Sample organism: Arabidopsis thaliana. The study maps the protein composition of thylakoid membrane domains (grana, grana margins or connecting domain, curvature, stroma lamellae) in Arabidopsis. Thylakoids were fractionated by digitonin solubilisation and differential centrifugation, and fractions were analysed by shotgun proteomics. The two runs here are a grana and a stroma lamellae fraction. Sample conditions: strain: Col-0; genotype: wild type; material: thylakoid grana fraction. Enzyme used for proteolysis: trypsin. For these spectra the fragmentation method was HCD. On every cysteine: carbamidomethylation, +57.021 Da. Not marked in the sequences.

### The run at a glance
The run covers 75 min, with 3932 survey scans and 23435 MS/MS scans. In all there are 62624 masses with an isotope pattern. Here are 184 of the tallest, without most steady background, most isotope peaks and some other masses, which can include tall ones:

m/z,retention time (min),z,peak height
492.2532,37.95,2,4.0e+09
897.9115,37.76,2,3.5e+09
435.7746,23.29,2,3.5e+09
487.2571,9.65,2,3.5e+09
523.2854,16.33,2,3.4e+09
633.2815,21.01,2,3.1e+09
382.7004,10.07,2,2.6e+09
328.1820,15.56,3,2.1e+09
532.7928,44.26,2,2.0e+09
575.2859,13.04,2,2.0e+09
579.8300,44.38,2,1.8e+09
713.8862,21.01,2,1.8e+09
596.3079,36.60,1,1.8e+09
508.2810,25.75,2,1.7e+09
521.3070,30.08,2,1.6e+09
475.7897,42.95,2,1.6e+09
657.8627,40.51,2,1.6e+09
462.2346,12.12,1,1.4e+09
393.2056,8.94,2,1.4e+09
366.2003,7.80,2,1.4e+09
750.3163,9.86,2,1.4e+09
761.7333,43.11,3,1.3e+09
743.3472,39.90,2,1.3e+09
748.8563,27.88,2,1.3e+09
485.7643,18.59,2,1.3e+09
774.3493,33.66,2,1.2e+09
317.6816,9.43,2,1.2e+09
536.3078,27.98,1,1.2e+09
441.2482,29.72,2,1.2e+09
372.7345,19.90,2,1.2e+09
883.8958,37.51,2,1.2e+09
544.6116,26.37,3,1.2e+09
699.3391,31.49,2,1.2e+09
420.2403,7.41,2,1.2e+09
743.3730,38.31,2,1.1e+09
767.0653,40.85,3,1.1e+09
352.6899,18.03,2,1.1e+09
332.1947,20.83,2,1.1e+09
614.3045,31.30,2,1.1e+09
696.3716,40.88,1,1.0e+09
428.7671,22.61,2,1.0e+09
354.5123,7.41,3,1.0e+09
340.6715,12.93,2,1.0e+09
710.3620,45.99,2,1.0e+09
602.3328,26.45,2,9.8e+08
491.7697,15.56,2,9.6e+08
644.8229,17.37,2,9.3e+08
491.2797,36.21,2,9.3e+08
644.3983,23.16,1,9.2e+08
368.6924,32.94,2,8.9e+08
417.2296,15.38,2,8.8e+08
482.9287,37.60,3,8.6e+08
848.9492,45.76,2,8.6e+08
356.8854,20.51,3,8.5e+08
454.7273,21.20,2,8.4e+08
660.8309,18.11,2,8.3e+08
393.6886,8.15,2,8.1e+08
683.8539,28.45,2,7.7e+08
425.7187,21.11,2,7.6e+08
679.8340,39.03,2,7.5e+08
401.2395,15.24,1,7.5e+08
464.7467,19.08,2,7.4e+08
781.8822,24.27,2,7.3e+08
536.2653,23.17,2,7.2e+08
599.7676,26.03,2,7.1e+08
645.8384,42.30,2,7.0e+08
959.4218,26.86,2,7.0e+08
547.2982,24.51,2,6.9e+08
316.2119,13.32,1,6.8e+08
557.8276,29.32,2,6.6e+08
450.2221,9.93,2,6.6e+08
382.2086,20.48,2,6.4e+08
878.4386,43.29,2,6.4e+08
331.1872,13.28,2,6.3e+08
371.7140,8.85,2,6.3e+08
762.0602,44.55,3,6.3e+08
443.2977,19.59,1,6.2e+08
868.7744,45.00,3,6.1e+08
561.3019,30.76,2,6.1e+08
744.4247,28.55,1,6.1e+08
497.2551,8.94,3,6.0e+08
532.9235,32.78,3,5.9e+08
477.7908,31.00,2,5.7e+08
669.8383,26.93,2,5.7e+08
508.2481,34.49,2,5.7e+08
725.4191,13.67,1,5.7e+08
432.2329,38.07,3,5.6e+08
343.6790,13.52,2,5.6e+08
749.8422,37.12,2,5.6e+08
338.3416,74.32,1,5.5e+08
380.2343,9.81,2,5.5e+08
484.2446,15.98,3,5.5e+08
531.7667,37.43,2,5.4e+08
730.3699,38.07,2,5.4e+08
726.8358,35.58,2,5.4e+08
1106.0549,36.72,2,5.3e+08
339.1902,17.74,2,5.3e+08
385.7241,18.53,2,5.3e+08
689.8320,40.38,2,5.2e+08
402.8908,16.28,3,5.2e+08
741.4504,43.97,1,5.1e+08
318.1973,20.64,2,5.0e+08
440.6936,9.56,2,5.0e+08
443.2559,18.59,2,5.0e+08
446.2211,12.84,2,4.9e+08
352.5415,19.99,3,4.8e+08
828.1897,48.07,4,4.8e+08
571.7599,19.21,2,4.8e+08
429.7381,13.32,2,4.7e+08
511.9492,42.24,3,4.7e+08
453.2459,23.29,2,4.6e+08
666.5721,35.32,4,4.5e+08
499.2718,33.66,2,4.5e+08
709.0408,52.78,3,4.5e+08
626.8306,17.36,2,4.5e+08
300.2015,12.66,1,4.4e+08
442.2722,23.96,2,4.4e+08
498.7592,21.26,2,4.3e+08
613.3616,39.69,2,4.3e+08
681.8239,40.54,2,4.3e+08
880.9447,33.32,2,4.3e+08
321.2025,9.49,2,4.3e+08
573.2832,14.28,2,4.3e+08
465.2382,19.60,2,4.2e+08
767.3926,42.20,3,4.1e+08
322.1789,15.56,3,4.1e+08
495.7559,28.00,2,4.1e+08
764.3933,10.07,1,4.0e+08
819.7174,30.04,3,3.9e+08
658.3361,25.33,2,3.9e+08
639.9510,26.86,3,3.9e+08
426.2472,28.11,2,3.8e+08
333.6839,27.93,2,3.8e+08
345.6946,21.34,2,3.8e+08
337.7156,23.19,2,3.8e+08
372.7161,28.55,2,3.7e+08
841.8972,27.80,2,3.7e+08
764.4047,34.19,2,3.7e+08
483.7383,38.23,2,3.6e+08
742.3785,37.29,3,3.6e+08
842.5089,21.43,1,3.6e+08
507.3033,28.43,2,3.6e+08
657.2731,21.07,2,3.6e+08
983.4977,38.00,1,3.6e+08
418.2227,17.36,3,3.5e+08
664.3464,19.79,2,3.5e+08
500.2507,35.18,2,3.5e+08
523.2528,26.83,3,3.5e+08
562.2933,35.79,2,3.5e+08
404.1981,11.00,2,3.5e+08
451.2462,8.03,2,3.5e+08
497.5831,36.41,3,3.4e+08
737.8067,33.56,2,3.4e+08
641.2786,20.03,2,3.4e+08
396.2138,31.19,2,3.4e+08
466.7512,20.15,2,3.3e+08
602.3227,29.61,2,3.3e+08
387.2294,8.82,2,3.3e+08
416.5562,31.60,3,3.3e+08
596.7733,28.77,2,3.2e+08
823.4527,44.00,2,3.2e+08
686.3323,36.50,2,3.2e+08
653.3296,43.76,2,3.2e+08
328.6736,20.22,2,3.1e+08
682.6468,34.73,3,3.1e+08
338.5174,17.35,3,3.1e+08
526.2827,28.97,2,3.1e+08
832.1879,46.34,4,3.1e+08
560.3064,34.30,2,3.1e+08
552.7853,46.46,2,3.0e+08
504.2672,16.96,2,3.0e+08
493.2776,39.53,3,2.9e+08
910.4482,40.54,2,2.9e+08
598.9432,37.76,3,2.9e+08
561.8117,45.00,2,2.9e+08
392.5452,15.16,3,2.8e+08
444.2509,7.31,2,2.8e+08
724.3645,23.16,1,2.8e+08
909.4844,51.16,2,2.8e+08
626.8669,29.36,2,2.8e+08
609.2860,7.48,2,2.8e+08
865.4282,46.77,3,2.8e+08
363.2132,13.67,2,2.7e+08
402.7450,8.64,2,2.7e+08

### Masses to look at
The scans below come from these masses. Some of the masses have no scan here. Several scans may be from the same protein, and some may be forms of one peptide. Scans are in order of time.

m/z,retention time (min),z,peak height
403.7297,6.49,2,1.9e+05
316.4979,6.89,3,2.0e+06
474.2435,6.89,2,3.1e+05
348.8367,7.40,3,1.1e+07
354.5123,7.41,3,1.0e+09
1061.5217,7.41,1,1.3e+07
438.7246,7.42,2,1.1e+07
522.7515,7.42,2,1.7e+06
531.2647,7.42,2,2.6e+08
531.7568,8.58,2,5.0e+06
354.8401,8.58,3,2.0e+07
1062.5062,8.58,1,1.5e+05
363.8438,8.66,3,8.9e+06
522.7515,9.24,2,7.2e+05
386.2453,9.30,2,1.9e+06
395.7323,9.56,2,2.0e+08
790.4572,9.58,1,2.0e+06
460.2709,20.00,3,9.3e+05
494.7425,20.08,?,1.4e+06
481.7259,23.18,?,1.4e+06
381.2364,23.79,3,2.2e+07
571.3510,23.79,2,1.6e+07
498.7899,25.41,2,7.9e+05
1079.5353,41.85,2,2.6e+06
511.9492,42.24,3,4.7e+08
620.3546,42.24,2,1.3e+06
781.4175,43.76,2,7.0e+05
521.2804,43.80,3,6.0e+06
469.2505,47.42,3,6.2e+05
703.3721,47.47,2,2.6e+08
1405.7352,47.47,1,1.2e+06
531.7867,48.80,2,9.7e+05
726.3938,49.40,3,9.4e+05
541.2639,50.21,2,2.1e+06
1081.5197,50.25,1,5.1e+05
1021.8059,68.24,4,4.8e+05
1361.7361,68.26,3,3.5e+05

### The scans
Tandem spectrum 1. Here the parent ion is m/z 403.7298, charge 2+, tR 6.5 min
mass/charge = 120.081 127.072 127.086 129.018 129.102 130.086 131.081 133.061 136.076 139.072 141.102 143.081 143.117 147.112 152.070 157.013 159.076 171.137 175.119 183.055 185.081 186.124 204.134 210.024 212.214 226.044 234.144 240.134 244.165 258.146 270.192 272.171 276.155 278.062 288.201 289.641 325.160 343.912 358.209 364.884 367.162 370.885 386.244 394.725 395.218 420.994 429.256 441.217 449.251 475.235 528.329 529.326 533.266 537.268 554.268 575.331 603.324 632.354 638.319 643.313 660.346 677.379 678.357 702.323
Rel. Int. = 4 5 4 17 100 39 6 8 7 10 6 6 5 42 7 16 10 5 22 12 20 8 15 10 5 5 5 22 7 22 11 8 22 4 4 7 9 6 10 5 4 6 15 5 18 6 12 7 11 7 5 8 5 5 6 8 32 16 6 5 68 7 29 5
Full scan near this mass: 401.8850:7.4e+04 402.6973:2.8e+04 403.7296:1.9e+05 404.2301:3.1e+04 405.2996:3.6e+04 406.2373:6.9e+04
Ions assigned: none
Leading candidate: none found

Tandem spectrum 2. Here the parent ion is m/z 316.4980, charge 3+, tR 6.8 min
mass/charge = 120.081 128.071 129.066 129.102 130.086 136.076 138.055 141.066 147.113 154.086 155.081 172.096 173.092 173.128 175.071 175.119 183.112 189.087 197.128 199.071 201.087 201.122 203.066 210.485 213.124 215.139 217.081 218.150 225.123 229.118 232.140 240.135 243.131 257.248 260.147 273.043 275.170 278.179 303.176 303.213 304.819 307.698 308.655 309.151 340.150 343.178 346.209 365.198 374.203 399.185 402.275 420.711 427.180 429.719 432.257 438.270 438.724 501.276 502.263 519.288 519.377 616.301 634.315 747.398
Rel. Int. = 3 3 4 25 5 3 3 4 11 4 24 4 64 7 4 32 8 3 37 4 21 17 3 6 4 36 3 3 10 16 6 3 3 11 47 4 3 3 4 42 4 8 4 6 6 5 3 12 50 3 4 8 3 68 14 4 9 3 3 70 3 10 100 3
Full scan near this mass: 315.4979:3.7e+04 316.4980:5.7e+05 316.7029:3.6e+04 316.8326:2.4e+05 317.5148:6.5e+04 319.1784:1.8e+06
Ions assigned: 175.119 y1, 303.213 y2, 432.257 y3, 519.288 y4, 260.147 y4 2+, 634.315 y5, 747.398 y6, 374.203 y6 2+, 438.724 y7 2+, 201.087 b2, 501.276 y4-H2O, 502.263 y4-NH3, 616.301 y5-H2O, 308.655 y5-H2O 2+, 309.151 y5-NH3 2+, 365.198 y6-H2O 2+, 429.719 y7-H2O 2+, 173.092 a2, 175.071 int. DS-CO, 189.087 int. SE-CO, 199.071 int. SE-H2O, 201.122 int. LD-CO, 203.066 int. DS, 217.081 int. SE, 229.118 int. LD
Leading candidate: AELDSEKR
Confidence in the match: 99%
Alternatives: -

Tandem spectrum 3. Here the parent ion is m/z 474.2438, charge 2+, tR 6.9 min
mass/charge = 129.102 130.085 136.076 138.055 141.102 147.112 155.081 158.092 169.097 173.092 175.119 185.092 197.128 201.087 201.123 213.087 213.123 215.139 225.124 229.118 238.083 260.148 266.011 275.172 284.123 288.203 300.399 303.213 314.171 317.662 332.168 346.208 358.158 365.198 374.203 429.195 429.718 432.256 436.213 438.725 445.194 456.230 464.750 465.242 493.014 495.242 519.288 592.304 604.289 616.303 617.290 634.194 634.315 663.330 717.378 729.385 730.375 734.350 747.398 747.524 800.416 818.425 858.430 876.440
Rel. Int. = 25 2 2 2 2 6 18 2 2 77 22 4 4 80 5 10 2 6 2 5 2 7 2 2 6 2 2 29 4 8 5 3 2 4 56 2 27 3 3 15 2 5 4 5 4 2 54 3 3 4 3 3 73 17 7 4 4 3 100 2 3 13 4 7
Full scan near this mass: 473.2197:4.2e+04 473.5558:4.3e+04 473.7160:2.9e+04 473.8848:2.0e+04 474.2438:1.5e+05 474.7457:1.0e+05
Same neutral mass as scan 2, in a different charge state and at about the same time. Shared peaks include scan 2's y2, y3, y4, y4 2+, y5, y6, y6 2+ and y7 2+.
Ions assigned: 175.119 y1, 303.213 y2, 432.256 y3, 519.288 y4, 260.148 y4 2+, 634.315 y5, 317.662 y5 2+, 747.398 y6, 374.203 y6 2+, 876.440 y7, 438.725 y7 2+, 201.087 b2, 314.171 b3, 429.195 b4, 158.092 y1-NH3, 616.303 y5-H2O, 617.290 y5-NH3, 729.385 y6-H2O, 730.375 y6-NH3, 365.198 y6-H2O 2+, 858.430 y7-H2O, 429.718 y7-H2O 2+, 173.092 a2, 465.242 precursor-H2O 2+, 201.123 int. LD-CO, 229.118 int. LD, 358.158 int. ELD, 445.194 int. ELDS
Leading candidate: AELDSEKR
Confidence in the match: 99%
Alternatives: -

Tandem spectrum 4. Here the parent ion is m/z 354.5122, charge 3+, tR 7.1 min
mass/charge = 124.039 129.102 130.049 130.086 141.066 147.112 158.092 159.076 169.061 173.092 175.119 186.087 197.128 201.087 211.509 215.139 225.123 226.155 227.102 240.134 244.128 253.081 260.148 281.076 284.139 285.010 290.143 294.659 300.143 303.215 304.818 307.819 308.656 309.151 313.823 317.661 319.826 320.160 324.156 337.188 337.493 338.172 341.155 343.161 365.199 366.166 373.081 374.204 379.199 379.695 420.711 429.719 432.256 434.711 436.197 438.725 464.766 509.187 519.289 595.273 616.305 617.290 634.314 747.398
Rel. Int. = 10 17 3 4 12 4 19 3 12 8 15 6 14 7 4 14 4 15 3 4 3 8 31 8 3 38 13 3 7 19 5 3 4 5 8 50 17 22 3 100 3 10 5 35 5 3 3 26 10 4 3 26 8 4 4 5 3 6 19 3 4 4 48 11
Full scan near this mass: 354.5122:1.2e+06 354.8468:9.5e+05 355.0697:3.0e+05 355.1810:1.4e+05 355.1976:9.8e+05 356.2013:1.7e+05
Against scan 3, this peptide measures about 114.04 Da heavier. The peaks in common include scan 3's y3, y4, y4 2+, y5, y5 2+, y6, y6 2+ and y7 2+.
Ions assigned: 175.119 y1, 303.215 y2, 432.256 y3, 519.289 y4, 260.148 y4 2+, 634.314 y5, 317.661 y5 2+, 747.398 y6, 374.204 y6 2+, 438.725 y7 2+, 186.087 b2, 616.305 y5-H2O, 617.290 y5-NH3, 308.656 y5-H2O 2+, 309.151 y5-NH3 2+, 365.199 y6-H2O 2+, 429.719 y7-H2O 2+, 169.061 b2-NH3, 158.092 a2, 173.092 int. AE-CO, 201.087 int. AE
Leading candidate: NAELDSEKR
Confidence in the match: 99%
Alternatives: -

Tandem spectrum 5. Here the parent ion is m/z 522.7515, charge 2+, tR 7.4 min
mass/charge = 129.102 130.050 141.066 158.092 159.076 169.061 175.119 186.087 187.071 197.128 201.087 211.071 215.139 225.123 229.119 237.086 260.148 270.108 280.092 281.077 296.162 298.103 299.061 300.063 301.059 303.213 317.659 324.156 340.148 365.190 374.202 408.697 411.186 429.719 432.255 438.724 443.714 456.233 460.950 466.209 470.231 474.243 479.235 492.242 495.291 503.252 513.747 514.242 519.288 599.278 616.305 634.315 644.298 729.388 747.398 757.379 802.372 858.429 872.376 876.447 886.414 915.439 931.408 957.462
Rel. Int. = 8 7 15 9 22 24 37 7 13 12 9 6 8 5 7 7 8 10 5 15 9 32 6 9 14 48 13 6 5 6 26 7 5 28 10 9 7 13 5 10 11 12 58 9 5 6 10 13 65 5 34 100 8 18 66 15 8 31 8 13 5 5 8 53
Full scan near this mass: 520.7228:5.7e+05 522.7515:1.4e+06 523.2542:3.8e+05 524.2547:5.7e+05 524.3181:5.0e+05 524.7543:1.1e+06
Against scan 4, this peptide measures about 17.03 Da lighter. Shared peaks include scan 4's y3, y4, y4 2+, y5, y5 2+, y6, y6 2+ and y7 2+. Shifted by that mass: scan 4's b2 to 169.061.
Ions assigned: 175.119 y1, 303.213 y2, 432.255 y3, 519.288 y4, 260.148 y4 2+, 634.315 y5, 317.659 y5 2+, 747.398 y6, 374.202 y6 2+, 876.447 y7, 438.724 y7 2+, 474.243 y8 2+, 169.061 b2, 298.103 b3, 411.186 b4, 158.092 y1-NH3, 616.305 y5-H2O, 729.388 y6-H2O, 858.429 y7-H2O, 429.719 y7-H2O 2+, 280.092 b3-H2O, 281.077 b3-NH3, 141.066 a2, 270.108 a3, 513.747 precursor-H2O 2+, 514.242 precursor-NH3 2+, 201.087 int. AE, 229.119 int. LD
Leading candidate: N[Ammonia-loss]AELDSEKR
Confidence in the match: 90%
Alternatives: -

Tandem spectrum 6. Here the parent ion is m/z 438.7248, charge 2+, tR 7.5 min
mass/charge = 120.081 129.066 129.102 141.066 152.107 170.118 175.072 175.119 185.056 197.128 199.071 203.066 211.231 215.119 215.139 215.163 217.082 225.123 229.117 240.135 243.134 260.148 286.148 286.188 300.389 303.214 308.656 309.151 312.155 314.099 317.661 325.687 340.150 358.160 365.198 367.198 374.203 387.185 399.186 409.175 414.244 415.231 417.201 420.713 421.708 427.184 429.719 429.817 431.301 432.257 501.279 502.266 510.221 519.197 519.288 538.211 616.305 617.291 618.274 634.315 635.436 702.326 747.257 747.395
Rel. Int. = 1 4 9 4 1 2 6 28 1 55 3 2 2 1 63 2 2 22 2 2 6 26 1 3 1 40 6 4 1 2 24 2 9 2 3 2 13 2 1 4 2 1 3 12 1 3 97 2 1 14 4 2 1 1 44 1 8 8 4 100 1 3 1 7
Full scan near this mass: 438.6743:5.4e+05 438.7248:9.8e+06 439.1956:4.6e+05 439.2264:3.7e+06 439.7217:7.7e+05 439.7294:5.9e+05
Relative to scan 2, this peptide measures about 71.04 Da lighter. Recurring here: scan 2's y1, y2, y3, y4, y4 2+, y5, y6 and y6 2+.
Ions assigned: 175.119 y1, 303.214 y2, 432.257 y3, 519.288 y4, 260.148 y4 2+, 634.315 y5, 317.661 y5 2+, 747.395 y6, 374.203 y6 2+, 243.134 b2, 358.160 b3, 702.326 b6, 286.188 y2-NH3, 414.244 y3-H2O, 415.231 y3-NH3, 501.279 y4-H2O, 502.266 y4-NH3, 616.305 y5-H2O, 617.291 y5-NH3, 308.656 y5-H2O 2+, 309.151 y5-NH3 2+, 365.198 y6-H2O 2+, 225.123 b2-H2O, 340.150 b3-H2O, 427.184 b4-H2O, 215.139 a2, 429.719 precursor-H2O 2+, 175.072 int. DS-CO, 185.056 int. DS-H2O, 199.071 int. SE-H2O, 203.066 int. DS, 217.082 int. SE, 229.117 int. LD
Leading candidate: ELDSEKR
Confidence in the match: 99%
Alternatives: -

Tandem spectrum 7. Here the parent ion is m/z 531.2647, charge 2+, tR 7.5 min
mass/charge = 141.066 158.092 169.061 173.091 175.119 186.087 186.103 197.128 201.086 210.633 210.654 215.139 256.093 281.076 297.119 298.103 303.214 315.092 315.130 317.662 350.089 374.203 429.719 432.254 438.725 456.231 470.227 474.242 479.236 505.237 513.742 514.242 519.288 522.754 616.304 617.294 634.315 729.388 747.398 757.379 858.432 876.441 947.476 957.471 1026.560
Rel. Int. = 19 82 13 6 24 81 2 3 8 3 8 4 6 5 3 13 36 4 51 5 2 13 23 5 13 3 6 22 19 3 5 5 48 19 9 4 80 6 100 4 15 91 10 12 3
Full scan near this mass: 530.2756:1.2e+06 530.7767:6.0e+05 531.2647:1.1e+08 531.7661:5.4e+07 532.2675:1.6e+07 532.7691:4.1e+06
The same neutral mass as scan 4, in a different charge state and at about the same time. Recurring here: that scan's y2, y3, y4, y5, y5 2+, y6, y6 2+ and y7 2+.
Ions assigned: 175.119 y1, 303.214 y2, 432.254 y3, 519.288 y4, 634.315 y5, 317.662 y5 2+, 747.398 y6, 374.203 y6 2+, 876.441 y7, 438.725 y7 2+, 947.476 y8, 474.242 y8 2+, 186.087 b2, 315.130 b3, 616.304 y5-H2O, 617.294 y5-NH3, 729.388 y6-H2O, 858.432 y7-H2O, 429.719 y7-H2O 2+, 169.061 b2-NH3, 297.119 b3-H2O, 298.103 b3-NH3, 158.092 a2, 522.754 precursor-NH3 2+, 173.091 int. AE-CO, 201.086 int. AE
Leading candidate: NAELDSEKR
Confidence in the match: 99%
Alternatives: -

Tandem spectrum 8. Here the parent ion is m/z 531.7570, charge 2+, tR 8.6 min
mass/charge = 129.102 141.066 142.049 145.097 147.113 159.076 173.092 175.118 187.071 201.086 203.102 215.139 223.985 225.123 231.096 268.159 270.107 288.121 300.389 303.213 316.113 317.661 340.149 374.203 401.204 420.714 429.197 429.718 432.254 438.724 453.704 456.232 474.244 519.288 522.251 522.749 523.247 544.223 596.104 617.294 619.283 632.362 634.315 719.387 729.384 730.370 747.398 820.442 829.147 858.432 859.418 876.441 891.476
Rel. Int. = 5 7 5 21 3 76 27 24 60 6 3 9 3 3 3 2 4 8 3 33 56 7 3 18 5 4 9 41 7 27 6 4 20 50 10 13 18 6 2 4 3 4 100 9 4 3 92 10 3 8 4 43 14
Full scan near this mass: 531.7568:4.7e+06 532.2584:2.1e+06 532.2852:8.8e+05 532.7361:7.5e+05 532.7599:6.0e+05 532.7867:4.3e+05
Compared with scan 7, this peptide measures about 0.98 Da heavier. Shared peaks include that scan's y4, y5, y5 2+, y6, y6 2+, y7, y7 2+ and y8 2+. Moved by the same mass: that scan's b2 to 187.071, b3 to 316.113.
Ions assigned: 175.118 y1, 303.213 y2, 432.254 y3, 519.288 y4, 634.315 y5, 317.661 y5 2+, 747.398 y6, 374.203 y6 2+, 876.441 y7, 438.724 y7 2+, 474.244 y8 2+, 187.071 b2, 316.113 b3, 429.197 b4, 544.223 b5, 617.294 y5-NH3, 729.384 y6-H2O, 730.370 y6-NH3, 858.432 y7-H2O, 859.418 y7-NH3, 429.718 y7-H2O 2+, 159.076 a2, 288.121 a3, 401.204 a4, 522.749 precursor-H2O 2+, 523.247 precursor-NH3 2+, 173.092 int. AE-CO, 201.086 int. AE
Leading candidate: N[Deamidated]AELDSEKR
Confidence in the match: 99%
Alternatives: -

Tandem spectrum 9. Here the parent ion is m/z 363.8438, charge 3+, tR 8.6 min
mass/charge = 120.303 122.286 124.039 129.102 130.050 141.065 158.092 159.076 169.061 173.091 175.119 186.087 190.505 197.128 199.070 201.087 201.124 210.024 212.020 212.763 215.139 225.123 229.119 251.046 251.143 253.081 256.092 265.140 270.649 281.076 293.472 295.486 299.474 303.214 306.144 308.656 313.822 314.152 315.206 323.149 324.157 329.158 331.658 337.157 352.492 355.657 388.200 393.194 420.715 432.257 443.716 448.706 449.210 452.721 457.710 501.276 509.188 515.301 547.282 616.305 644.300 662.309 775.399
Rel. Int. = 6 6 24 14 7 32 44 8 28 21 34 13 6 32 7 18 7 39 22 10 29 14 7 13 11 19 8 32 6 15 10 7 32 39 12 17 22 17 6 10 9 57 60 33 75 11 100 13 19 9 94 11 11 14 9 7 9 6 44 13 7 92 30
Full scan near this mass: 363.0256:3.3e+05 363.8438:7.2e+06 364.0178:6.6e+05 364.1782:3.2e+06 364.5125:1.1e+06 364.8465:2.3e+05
Relative to scan 7, this peptide measures about 27.99 Da heavier. Recurring here: that scan's b2, y1, y2 and y3. Moved by the same mass, divided by the ion's charge: scan 7's y4 to 547.282, y5 to 662.309, y5 2+ to 331.658, y6 to 775.399, y6 2+ to 388.200.
Ions assigned: 175.119 y1, 303.214 y2, 432.257 y3, 547.282 y4, 662.309 y5, 331.658 y5 2+, 775.399 y6, 388.200 y6 2+, 452.721 y7 2+, 186.087 b2, 265.140 y4-H2O 2+, 644.300 y5-H2O, 323.149 y5-NH3 2+, 443.716 y7-H2O 2+, 169.061 b2-NH3, 158.092 a2, 173.091 int. AE-CO, 201.087 int. AE, 201.124 int. LD-CO, 229.119 int. LD
Leading candidate: NAELDS[Formyl]EKR
Confidence in the match: 90%
Alternatives: -

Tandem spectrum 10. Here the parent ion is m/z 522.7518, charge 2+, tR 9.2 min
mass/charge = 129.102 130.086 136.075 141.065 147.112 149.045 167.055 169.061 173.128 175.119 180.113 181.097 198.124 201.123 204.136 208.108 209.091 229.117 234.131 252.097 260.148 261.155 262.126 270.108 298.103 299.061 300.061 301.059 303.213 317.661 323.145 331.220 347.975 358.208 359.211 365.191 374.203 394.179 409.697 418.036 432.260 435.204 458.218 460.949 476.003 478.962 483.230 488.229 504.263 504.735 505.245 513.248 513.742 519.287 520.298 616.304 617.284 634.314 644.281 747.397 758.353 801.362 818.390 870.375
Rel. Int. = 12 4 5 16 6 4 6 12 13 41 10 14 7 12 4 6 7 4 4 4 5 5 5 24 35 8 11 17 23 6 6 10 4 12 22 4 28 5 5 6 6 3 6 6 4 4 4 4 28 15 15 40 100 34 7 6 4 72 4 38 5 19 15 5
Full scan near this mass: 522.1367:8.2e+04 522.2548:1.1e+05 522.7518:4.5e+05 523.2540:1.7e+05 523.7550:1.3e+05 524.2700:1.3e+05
The same precursor as scan 5, but 2 min later. Recurring here: that scan's y2, y3, y4, y4 2+, y5, y5 2+, y6 and y6 2+.
Ions assigned: 175.119 y1, 303.213 y2, 432.260 y3, 519.287 y4, 260.148 y4 2+, 634.314 y5, 317.661 y5 2+, 747.397 y6, 374.203 y6 2+, 169.061 b2, 298.103 b3, 870.375 b8, 616.304 y5-H2O, 617.284 y5-NH3, 141.065 a2, 270.108 a3, 513.742 precursor-H2O 2+, 201.123 int. LD-CO, 229.117 int. LD
Leading candidate: N[Ammonia-loss]AELDSEKR
Confidence in the match: 75%
Alternatives: something else (25%)

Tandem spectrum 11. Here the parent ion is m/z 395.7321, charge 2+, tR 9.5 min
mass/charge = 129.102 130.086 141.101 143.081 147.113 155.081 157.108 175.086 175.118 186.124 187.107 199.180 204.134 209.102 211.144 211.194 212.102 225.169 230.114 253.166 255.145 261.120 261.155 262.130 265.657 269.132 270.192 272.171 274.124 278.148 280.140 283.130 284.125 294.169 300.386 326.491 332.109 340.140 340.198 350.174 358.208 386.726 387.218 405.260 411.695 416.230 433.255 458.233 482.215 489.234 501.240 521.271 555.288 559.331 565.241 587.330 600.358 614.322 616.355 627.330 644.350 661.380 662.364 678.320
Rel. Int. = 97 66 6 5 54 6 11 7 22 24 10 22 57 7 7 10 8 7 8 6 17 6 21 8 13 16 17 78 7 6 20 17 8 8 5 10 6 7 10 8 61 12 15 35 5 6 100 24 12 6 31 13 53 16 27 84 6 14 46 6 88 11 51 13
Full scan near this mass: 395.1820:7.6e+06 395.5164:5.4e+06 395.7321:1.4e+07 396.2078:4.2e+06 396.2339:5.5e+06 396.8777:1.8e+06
Ions assigned: 147.113 y1, 204.134 y2, 261.155 y3, 358.208 y4, 521.271 y5, 270.192 b2, 433.255 b3, 265.657 b4 2+, 587.330 b5, 294.169 b5 2+, 644.350 b6, 129.102 y1-H2O, 130.086 y1-NH3, 186.124 y2-H2O, 187.107 y2-NH3, 340.198 y4-H2O, 253.166 b2-NH3, 416.230 b3-NH3, 627.330 b6-NH3, 405.260 a3, 559.331 a5, 616.355 a6, 386.726 precursor-H2O 2+, 387.218 precursor-NH3 2+, 155.081 int. PG, 212.102 int. PGG
Leading candidate: RLYPGGK
Confidence in the match: 98%
Alternatives: -

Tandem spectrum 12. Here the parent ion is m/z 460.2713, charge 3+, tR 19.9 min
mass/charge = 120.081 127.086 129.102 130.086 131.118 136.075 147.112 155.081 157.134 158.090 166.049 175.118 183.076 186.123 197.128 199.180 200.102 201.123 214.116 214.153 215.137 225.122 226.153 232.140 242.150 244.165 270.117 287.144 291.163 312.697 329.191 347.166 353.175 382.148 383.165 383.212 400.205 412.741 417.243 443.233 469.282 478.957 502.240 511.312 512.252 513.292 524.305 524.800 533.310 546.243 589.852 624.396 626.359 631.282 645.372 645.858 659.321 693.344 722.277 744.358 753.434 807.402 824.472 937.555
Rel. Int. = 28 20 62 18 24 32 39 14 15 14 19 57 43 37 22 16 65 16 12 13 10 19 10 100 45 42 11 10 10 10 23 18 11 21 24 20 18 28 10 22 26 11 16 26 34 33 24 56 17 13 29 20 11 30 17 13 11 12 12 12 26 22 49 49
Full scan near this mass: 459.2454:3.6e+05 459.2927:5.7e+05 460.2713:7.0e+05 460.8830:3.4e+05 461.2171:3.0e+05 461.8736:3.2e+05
Ions assigned: 175.118 y1, 383.212 y3, 511.312 y4, 624.396 y5, 312.697 y5 2+, 753.434 y6, 824.472 y7, 412.741 y7 2+, 937.555 y8, 469.282 y8 2+, 533.310 y9 2+, 589.852 y10 2+, 200.102 b2, 158.090 y1-NH3, 524.305 y9-H2O 2+, 524.800 y9-NH3 2+, 645.372 y11-NH3 2+, 183.076 b2-NH3
Leading candidate: AQLQLAEIKHAR with an M+1 precursor
Confidence in the match: 99%
Alternatives: -

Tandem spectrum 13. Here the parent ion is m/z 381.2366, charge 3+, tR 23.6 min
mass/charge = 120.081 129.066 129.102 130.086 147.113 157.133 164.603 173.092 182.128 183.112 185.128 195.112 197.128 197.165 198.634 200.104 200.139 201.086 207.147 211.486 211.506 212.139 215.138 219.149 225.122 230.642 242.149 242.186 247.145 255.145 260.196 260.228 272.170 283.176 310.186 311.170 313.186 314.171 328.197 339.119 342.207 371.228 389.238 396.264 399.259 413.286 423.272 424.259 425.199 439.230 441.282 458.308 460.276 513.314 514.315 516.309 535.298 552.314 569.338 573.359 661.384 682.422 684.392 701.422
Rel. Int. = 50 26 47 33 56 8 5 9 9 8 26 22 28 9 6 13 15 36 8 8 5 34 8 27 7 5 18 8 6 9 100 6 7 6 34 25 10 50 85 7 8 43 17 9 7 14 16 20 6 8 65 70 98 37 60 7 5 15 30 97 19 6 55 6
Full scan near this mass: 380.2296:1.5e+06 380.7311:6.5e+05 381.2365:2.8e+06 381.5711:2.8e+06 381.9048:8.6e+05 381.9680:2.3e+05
Ions assigned: 147.113 y1, 260.196 y2, 389.238 y3, 460.276 y4, 230.642 y4 2+, 573.359 y5, 701.422 y6, 272.170 y7 3+, 200.139 b2, 328.197 b3, 164.603 b3 2+, 441.282 b4, 569.338 b5, 682.422 b6, 129.102 y1-H2O, 130.086 y1-NH3, 242.186 y2-H2O, 371.228 y3-H2O, 684.392 y6-NH3, 342.207 y6-H2O 2+, 182.128 b2-H2O, 183.112 b2-NH3, 310.186 b3-H2O, 311.170 b3-NH3, 423.272 b4-H2O, 424.259 b4-NH3, 212.139 b4-H2O 2+, 552.314 b5-NH3, 413.286 a4, 157.133 int. LA-CO, 173.092 int. AE-CO, 185.128 int. LA, 200.104 int. AQ, 201.086 int. AE, 242.149 int. QL, 313.186 int. AQL, 314.171 int. LAE
Leading candidate: KAQLQLAEIK
Confidence in the match: 99%
Alternatives: -

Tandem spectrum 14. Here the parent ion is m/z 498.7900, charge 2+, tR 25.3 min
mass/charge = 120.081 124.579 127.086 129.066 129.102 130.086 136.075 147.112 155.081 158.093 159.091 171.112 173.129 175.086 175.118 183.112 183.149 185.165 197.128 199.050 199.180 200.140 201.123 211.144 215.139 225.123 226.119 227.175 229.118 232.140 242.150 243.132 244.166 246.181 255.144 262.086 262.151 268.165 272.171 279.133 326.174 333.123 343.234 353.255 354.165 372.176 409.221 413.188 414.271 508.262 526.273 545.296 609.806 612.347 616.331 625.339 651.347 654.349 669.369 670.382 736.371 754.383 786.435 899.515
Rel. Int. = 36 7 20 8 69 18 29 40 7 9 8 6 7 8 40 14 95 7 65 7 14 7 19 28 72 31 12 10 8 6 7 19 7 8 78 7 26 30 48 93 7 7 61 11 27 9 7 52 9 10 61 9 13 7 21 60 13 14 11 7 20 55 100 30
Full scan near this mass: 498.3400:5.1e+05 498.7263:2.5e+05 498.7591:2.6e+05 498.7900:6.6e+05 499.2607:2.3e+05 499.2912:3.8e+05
Ions assigned: 147.112 y1, 246.181 y2, 343.234 y3, 545.296 y5, 616.331 y6, 786.435 y8, 899.515 y9, 211.144 b2, 268.165 b3, 654.349 b7, 129.102 y1-H2O, 130.086 y1-NH3, 183.149 a2, 242.150 int. GLA
Leading candidate: PLGLASDPVK
Confidence in the match: 99%
Alternatives: -

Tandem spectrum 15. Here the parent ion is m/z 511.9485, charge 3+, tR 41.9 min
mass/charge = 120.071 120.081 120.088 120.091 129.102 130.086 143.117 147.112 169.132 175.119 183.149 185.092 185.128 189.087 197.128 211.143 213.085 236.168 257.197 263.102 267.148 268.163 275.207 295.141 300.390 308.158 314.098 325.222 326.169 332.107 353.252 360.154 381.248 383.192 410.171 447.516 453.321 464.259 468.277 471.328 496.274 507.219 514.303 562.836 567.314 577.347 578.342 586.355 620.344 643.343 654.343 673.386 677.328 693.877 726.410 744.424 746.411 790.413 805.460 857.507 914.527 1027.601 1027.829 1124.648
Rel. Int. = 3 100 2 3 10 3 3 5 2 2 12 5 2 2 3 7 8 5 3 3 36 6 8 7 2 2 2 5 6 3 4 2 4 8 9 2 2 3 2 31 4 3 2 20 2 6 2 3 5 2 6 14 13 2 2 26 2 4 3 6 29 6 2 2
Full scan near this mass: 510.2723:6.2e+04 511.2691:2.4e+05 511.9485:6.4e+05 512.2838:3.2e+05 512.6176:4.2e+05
Ions assigned: 147.112 y1, 275.207 y2, 471.328 y4, 236.168 y4 2+, 586.355 y5, 673.386 y6, 744.424 y7, 857.507 y8, 914.527 y9, 1027.601 y10, 514.303 y10 2+, 562.836 y11 2+, 620.344 y12 2+, 693.877 y13 2+, 295.141 b2, 410.171 b3, 507.219 b4, 677.328 b6, 790.413 b7, 129.102 y1-H2O, 130.086 y1-NH3, 257.197 y2-H2O, 726.410 y7-H2O, 267.148 a2, 169.132 int. PV-CO, 183.149 int. PL-CO, 185.092 int. DP-CO, 185.128 int. LA, 197.128 int. PV, 211.143 int. PL, 213.085 int. DP, 263.102 int. FD, 268.163 int. PLG, 325.222 int. PVK, 326.169 int. DPL, 360.154 int. FDP, 381.248 int. PLGL, 383.192 int. DPLG, 120.081 imm(F)
Leading candidate: FFDPLGLASDPVKK
Confidence in the match: 99%
Alternatives: -

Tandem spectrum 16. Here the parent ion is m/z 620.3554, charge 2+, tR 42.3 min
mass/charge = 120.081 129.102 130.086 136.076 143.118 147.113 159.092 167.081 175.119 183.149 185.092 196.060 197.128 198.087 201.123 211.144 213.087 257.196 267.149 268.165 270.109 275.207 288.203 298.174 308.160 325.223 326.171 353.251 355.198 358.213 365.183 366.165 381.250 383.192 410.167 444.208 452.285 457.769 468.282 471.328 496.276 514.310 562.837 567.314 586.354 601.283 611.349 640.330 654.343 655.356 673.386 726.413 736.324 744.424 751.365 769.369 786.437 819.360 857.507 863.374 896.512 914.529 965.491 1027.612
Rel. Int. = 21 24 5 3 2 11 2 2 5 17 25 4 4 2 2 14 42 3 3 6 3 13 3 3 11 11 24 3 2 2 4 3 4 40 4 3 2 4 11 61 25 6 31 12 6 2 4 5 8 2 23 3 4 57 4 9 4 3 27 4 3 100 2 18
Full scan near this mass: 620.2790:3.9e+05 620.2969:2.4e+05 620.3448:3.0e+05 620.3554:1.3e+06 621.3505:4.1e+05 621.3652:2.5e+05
Against scan 15, the neutral mass is about 294.13 Da lighter. The two peak together, so the shorter may have broken off the longer in the ion source. Recurring here: scan 15's y5, y6, y7, y8, y9, y10, y10 2+ and y11 2+. Moved by the same mass: scan 15's b4 to 213.087 (b2 here), b6 to 383.192 (b4 here), b7 to 496.276 (b5 here).
Ions assigned: 147.113 y1, 275.207 y2, 471.328 y4, 586.354 y5, 673.386 y6, 744.424 y7, 857.507 y8, 914.529 y9, 457.769 y9 2+, 1027.612 y10, 514.310 y10 2+, 562.837 y11 2+, 213.087 b2, 326.171 b3, 383.192 b4, 496.276 b5, 567.314 b6, 654.343 b7, 769.369 b8, 965.491 b10, 129.102 y1-H2O, 130.086 y1-NH3, 257.196 y2-H2O, 726.413 y7-H2O, 896.512 y9-H2O, 308.160 b3-H2O, 365.183 b4-H2O, 751.365 b8-H2O, 185.092 a2, 298.174 a3, 355.198 a4, 468.282 a5, 611.349 precursor-H2O 2+, 183.149 int. PL-CO, 197.128 int. PV, 211.144 int. PL, 268.165 int. PLG, 325.223 int. PVK, 381.250 int. PLGL, 452.285 int. PLGLA
Leading candidate: DPLGLASDPVKK
Confidence in the match: 90%
Alternatives: -

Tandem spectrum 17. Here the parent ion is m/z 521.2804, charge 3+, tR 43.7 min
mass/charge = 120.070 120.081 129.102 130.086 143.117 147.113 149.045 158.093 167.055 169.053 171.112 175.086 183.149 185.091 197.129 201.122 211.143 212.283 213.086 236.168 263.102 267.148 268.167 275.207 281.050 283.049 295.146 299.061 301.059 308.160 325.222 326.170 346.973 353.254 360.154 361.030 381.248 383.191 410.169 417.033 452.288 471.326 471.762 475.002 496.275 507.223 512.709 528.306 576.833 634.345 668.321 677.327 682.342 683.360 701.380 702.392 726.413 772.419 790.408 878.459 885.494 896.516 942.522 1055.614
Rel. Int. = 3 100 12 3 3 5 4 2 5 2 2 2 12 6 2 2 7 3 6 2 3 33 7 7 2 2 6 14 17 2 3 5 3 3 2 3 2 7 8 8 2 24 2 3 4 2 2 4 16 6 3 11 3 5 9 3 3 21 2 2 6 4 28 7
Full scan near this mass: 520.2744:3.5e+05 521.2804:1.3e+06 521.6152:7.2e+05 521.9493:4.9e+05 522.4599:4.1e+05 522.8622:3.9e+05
Relative to scan 15, this peptide measures about 28.00 Da heavier. The peaks in common include that scan's b3, b4, b6, b7, y1, y2, y4 and y4 2+. Shifted by that mass: that scan's y6 to 701.380, y7 to 772.419, y8 to 885.494, y9 to 942.522, y10 to 1055.614.
Ions assigned: 147.113 y1, 275.207 y2, 471.326 y4, 236.168 y4 2+, 701.380 y6, 772.419 y7, 885.494 y8, 942.522 y9, 471.762 y9 2+, 1055.614 y10, 528.306 y10 2+, 576.833 y11 2+, 634.345 y12 2+, 295.146 b2, 410.169 b3, 507.223 b4, 677.327 b6, 790.408 b7, 129.102 y1-H2O, 130.086 y1-NH3, 267.148 a2, 143.117 int. LG-CO, 171.112 int. LG, 183.149 int. PL-CO, 185.091 int. DP-CO, 197.129 int. PV, 211.143 int. PL, 213.086 int. DP, 263.102 int. FD, 268.167 int. PLG, 325.222 int. PVK, 326.170 int. DPL, 360.154 int. FDP, 381.248 int. PLGL, 383.191 int. DPLG, 452.288 int. PLGLA, 120.081 imm(F)
Leading candidate: FFDPLGLAS[Formyl]DPVKK
Confidence in the match: 90%
Alternatives: -

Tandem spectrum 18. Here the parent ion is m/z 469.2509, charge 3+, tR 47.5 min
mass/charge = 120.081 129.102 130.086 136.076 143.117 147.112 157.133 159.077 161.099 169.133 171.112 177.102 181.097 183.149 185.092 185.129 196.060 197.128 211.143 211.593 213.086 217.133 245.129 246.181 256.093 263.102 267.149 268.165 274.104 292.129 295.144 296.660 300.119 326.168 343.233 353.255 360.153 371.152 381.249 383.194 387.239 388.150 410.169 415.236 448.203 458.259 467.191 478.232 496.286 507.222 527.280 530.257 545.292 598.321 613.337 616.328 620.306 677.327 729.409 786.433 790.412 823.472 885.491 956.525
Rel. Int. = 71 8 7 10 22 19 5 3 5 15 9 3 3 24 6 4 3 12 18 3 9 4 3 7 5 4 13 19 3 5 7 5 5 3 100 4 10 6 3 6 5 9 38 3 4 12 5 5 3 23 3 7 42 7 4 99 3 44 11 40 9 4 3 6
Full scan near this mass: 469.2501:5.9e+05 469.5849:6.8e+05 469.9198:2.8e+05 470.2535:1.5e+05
Against scan 15, the neutral mass is about 128.09 Da lighter. The peaks in common include scan 15's b2, b3, b4, b6, b7 and y1. Shifted by that mass: that scan's y4 to 343.233 (y3 here), y5 to 458.259 (y4 here), y6 to 545.292 (y5 here), y7 to 616.328 (y6 here), y8 to 729.409 (y7 here).
Ions assigned: 147.112 y1, 246.181 y2, 343.233 y3, 458.259 y4, 545.292 y5, 616.328 y6, 729.409 y7, 786.433 y8, 295.144 b2, 410.169 b3, 507.222 b4, 620.306 b5, 677.327 b6, 790.412 b7, 129.102 y1-H2O, 130.086 y1-NH3, 527.280 y5-H2O, 598.321 y6-H2O, 267.149 a2, 143.117 int. LG-CO, 157.133 int. LA-CO, 159.077 int. AS, 169.133 int. PV-CO, 171.112 int. LG, 183.149 int. PL-CO, 185.092 int. DP-CO, 185.129 int. LA, 197.128 int. PV, 211.143 int. PL, 213.086 int. DP, 256.093 int. ASD-H2O, 263.102 int. FD, 268.165 int. PLG, 274.104 int. ASD, 300.119 int. SDP, 326.168 int. DPL, 360.153 int. FDP, 371.152 int. ASDP, 381.249 int. PLGL, 383.194 int. DPLG, 120.081 imm(F)
Leading candidate: FFDPLGLASDPVK
Confidence in the match: 99%
Alternatives: -

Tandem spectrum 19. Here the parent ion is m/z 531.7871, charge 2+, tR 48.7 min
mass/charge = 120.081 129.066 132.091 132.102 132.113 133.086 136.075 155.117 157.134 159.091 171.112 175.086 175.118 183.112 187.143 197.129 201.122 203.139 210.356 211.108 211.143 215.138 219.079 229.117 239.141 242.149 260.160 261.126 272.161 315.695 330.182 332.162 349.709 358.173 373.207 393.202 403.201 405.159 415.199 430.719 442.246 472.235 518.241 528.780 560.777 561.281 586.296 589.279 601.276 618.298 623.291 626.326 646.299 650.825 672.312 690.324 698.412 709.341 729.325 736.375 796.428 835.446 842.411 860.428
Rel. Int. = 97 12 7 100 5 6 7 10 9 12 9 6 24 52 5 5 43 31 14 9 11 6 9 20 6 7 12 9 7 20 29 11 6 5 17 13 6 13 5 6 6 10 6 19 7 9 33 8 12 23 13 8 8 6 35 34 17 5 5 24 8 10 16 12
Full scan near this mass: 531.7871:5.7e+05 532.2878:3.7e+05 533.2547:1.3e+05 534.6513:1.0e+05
Ions assigned: 132.102 y1, 203.139 y2, 260.160 y3, 405.159 b3, 518.241 b4, 589.279 b5, 690.324 b6, 860.428 b8, 242.149 y3-H2O, 626.326 b6-CH4SO, 672.312 b6-H2O, 561.281 a5, 272.161 int. TLG, 332.162 int. AM[Oxidation]L, 403.201 int. AM[Oxidation]LA, 159.091 imm(W)
Leading candidate: WAM[Oxidation]LATLGAL
Confidence in the match: 40%
Alternatives: WAM[Oxidation]LATLGAI (40%); W[Oxidation]AMLATLGAL (15%)

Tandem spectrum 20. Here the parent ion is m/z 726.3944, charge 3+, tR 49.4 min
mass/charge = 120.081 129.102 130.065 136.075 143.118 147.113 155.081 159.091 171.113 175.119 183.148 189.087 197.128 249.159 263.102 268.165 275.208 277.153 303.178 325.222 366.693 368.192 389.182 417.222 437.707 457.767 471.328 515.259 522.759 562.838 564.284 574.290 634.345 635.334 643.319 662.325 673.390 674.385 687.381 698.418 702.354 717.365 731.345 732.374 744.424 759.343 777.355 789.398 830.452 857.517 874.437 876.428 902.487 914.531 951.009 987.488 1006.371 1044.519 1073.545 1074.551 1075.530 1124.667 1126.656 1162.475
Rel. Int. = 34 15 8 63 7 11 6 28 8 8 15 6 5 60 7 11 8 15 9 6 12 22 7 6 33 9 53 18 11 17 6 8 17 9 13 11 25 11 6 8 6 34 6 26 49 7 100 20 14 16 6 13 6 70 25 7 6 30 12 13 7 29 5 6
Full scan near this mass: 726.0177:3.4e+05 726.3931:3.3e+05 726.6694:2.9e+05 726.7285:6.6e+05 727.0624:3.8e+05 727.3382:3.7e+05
Against scan 17, the neutral mass is about 615.34 Da heavier. The peaks in common include that scan's y1, y2 and y4.
Ions assigned: 147.113 y1, 275.208 y2, 471.328 y4, 673.390 y6, 744.424 y7, 857.517 y8, 914.531 y9, 457.767 y9 2+, 1124.667 y11, 562.838 y11 2+, 902.487 y17 2+, 951.009 y18 2+, 634.345 y18 3+, 277.153 b2, 717.365 b13 2+, 129.102 y1-H2O, 249.159 a2, 143.118 int. LG-CO, 155.081 int. PG, 171.113 int. LG, 197.128 int. PV, 263.102 int. FD, 268.165 int. PLG, 325.222 int. PVK, 368.192 int. PGGK[Formyl], 515.259 int. PGGK[Formyl]F, 662.325 int. PGGK[Formyl]FF, 120.081 imm(F), 136.075 imm(Y)
Leading candidate: LYPGGK[Formyl]FFDPLGLASDPVKK
Confidence in the match: 80%
Alternatives: something else (20%)

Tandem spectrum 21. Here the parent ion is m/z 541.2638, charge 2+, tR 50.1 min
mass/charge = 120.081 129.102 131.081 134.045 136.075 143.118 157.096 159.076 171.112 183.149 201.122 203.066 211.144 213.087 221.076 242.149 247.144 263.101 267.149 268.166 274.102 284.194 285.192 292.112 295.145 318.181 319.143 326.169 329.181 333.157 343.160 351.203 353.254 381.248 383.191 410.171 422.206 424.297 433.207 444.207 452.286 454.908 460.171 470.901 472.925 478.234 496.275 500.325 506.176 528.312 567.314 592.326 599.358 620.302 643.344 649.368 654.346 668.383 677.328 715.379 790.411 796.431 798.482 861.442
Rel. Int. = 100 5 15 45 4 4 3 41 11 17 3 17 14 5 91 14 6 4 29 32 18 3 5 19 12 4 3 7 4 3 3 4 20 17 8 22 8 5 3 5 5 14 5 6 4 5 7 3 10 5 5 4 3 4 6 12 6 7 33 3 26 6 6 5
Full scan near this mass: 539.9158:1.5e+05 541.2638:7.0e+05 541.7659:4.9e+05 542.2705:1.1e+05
Relative to scan 18, this peptide measures about 324.22 Da lighter. The peaks in common include scan 18's b2, b3, b5, b6 and b7. Moved by the same mass: scan 18's y4 to 134.045 (y1 here), y5 to 221.076 (y2 here), y6 to 292.112 (y3 here).
Ions assigned: 134.045 y1, 221.076 y2, 292.112 y3, 295.145 b2, 410.171 b3, 620.302 b5, 677.328 b6, 790.411 b7, 861.442 b8, 203.066 y2-H2O, 274.102 y3-H2O, 444.207 y5-H2O, 654.346 y7-H2O, 267.149 a2, 131.081 int. AS-CO, 143.118 int. LG-CO, 159.076 int. AS, 171.112 int. LG, 183.149 int. PL-CO, 211.144 int. PL, 213.087 int. DP, 242.149 int. GLA, 263.101 int. FD, 268.166 int. PLG, 284.194 int. LGL, 326.169 int. DPL, 329.181 int. GLAS, 381.248 int. PLGL, 383.191 int. DPLG, 452.286 int. PLGLA, 120.081 imm(F)
Leading candidate: FFDPLGLASD
Confidence in the match: 99%
Alternatives: -

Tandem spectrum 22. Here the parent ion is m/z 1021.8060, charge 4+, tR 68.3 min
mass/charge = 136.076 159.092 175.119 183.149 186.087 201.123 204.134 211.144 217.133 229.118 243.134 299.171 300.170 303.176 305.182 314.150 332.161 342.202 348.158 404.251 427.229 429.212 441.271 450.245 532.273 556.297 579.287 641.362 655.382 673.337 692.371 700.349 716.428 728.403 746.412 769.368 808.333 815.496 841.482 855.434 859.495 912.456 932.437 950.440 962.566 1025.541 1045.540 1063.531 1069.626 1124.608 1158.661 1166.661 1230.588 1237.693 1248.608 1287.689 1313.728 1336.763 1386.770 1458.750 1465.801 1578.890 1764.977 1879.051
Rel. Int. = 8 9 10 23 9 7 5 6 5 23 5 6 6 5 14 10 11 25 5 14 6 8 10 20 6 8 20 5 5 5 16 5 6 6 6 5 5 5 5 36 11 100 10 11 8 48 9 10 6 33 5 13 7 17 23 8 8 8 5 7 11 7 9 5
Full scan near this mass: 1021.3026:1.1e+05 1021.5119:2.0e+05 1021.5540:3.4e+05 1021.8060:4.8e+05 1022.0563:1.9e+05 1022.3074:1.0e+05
Ions assigned: 175.119 y1, 303.176 y2, 450.245 y3, 579.287 y4, 692.371 y5, 855.434 y6, 912.456 y7, 1025.541 y8, 1124.608 y9, 1237.693 y10, 1336.763 y11, 1465.801 y12, 1578.890 y13, 1764.977 y14, 229.118 b2, 342.202 b3, 441.271 b4, 556.297 b5, 700.349 b7, 950.440 b9, 1063.531 b10, 1248.608 b12, 1458.750 b14, 769.368 b8-H2O, 932.437 b9-H2O, 1230.588 b12-H2O, 201.123 a2, 183.149 int. PL-CO, 186.087 int. GQ, 211.144 int. PL, 243.134 int. EL, 299.171 int. LGQ, 300.170 int. IW, 314.150 int. PFS-H2O, 332.161 int. PFS, 429.212 int. WIE, 532.273 int. PFSIS, 655.382 int. PLPFSI, 136.076 imm(Y), 159.092 imm(W)
Leading candidate: VELVDGSSYLGQPLPFSISTLIWIEVLVIGYIEFQR with an M+3 precursor
Confidence in the match: 99%
Alternatives: -

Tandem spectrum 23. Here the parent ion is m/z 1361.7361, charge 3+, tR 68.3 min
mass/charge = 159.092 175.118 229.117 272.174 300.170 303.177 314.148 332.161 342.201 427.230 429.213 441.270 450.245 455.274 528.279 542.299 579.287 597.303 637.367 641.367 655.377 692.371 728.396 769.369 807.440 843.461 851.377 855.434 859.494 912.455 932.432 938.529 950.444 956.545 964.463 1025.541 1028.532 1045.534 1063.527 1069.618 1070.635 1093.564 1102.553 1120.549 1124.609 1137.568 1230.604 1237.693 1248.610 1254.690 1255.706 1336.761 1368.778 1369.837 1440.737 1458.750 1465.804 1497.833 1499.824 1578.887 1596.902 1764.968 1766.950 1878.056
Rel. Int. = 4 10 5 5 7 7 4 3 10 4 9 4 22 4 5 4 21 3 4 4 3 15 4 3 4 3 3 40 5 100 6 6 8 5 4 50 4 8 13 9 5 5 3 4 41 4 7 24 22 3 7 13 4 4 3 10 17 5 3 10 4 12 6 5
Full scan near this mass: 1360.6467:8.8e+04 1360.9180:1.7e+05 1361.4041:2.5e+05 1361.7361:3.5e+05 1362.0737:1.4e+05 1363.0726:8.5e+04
Ions assigned: 175.118 y1, 303.177 y2, 450.245 y3, 579.287 y4, 692.371 y5, 855.434 y6, 912.455 y7, 1025.541 y8, 1124.609 y9, 1237.693 y10, 1336.761 y11, 1465.804 y12, 1578.887 y13, 1764.968 y14, 1878.056 y15, 1368.778 y23 2+, 229.117 b2, 342.201 b3, 441.270 b4, 950.444 b9, 1063.527 b10, 1120.549 b11, 1248.610 b12, 1458.750 b14, 1254.690 y21-H2O 2+, 769.369 b8-H2O, 932.432 b9-H2O, 1230.604 b12-H2O, 1440.737 b14-H2O, 272.174 int. IW-CO, 300.170 int. IW, 314.148 int. PFS-H2O, 332.161 int. PFS, 429.213 int. WIE, 528.279 int. WIEV, 542.299 int. IWIE, 655.377 int. PLPFSI, 159.092 imm(W)
Leading candidate: VELVDGSSYLGQPLPFSISTLIWIEVLVIGYIEFQR with an M+2 precursor
Confidence in the match: 99%
Alternatives: -

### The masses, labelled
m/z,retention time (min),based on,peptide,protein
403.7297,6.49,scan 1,no label,-
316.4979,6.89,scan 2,AELDSEKR,LHCB4.2 (or a close relative)
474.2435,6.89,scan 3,AELDSEKR,LHCB4.2 (or a close relative)
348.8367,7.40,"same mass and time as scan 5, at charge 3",N[Ammonia-loss]AELDSEKR,LHCB4.2 (or a close relative)
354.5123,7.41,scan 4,NAELDSEKR,LHCB4.2 (or a close relative)
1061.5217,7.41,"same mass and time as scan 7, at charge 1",NAELDSEKR,LHCB4.2 (or a close relative)
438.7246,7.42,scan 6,ELDSEKR,LHCB4.2 (or a close relative)
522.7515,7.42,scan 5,N[Ammonia-loss]AELDSEKR,LHCB4.2 (or a close relative)
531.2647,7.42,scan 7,NAELDSEKR,LHCB4.2 (or a close relative)
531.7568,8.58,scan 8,N[Deamidated]AELDSEKR,LHCB4.2 (or a close relative)
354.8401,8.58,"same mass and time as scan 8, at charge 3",N[Deamidated]AELDSEKR,LHCB4.2 (or a close relative)
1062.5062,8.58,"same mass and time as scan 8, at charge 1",N[Deamidated]AELDSEKR,LHCB4.2 (or a close relative)
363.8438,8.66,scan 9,NAELDS[Formyl]EKR,LHCB4.2 (or a close relative)
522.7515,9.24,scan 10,N[Ammonia-loss]AELDSEKR (uncertain),"LHCB4.2 (or a close relative), if the peptide is right"
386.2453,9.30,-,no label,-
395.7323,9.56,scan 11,RLYPGGK,LHCB4.2 (or a close relative)
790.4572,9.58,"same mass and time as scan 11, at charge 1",RLYPGGK,LHCB4.2 (or a close relative)
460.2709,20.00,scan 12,AQLQLAEIKHAR with an M+1 precursor,LHCB4.2 (or a close relative)
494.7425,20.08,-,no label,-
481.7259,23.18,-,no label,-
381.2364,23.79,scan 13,KAQLQLAEIK,LHCB4.2
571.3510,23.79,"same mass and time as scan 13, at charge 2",KAQLQLAEIK,LHCB4.2
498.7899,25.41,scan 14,PLGLASDPVK,LHCB4.2
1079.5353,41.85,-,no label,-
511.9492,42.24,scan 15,FFDPLGLASDPVKK,LHCB4.2
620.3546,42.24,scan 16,DPLGLASDPVKK,LHCB4.2
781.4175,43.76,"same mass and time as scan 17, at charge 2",FFDPLGLAS[Formyl]DPVKK,LHCB4.2
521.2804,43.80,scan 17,FFDPLGLAS[Formyl]DPVKK,LHCB4.2
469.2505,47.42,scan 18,FFDPLGLASDPVK,LHCB4.2
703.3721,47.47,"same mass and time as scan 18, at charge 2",FFDPLGLASDPVK,LHCB4.2
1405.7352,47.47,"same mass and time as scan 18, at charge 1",FFDPLGLASDPVK,LHCB4.2
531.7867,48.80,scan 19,WAM[Oxidation]LATLGAL (site uncertain),LHCB4.2 (or a close relative)
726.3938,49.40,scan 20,LYPGGK[Formyl]FFDPLGLASDPVKK (uncertain),"LHCB4.2, if the peptide is right"
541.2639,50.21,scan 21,FFDPLGLASD,LHCB4.2
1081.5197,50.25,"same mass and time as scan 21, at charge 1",FFDPLGLASD,LHCB4.2
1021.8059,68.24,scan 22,VELVDGSSYLGQPLPFSISTLIWIEVLVIGYIEFQR with an M+3 precursor,LHCB4.2 (or a close relative)
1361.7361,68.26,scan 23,VELVDGSSYLGQPLPFSISTLIWIEVLVIGYIEFQR with an M+2 precursor,LHCB4.2 (or a close relative)

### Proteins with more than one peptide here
- Scans 2, 3, 4, 5, 6, 7, 8, 9, 11, 12, 13, 14, 15, 16, 17, 18, 19, 21, 22 and 23: 13 peptides of Chlorophyll a-b binding protein CP29.2, chloroplastic (LHCB4.2, Q9XF88). These scans cover residues 143-152 and 168-244 of its 287 residues. 7 of the peptides could also come from a close relative. Scans 10 and 20 may belong here too.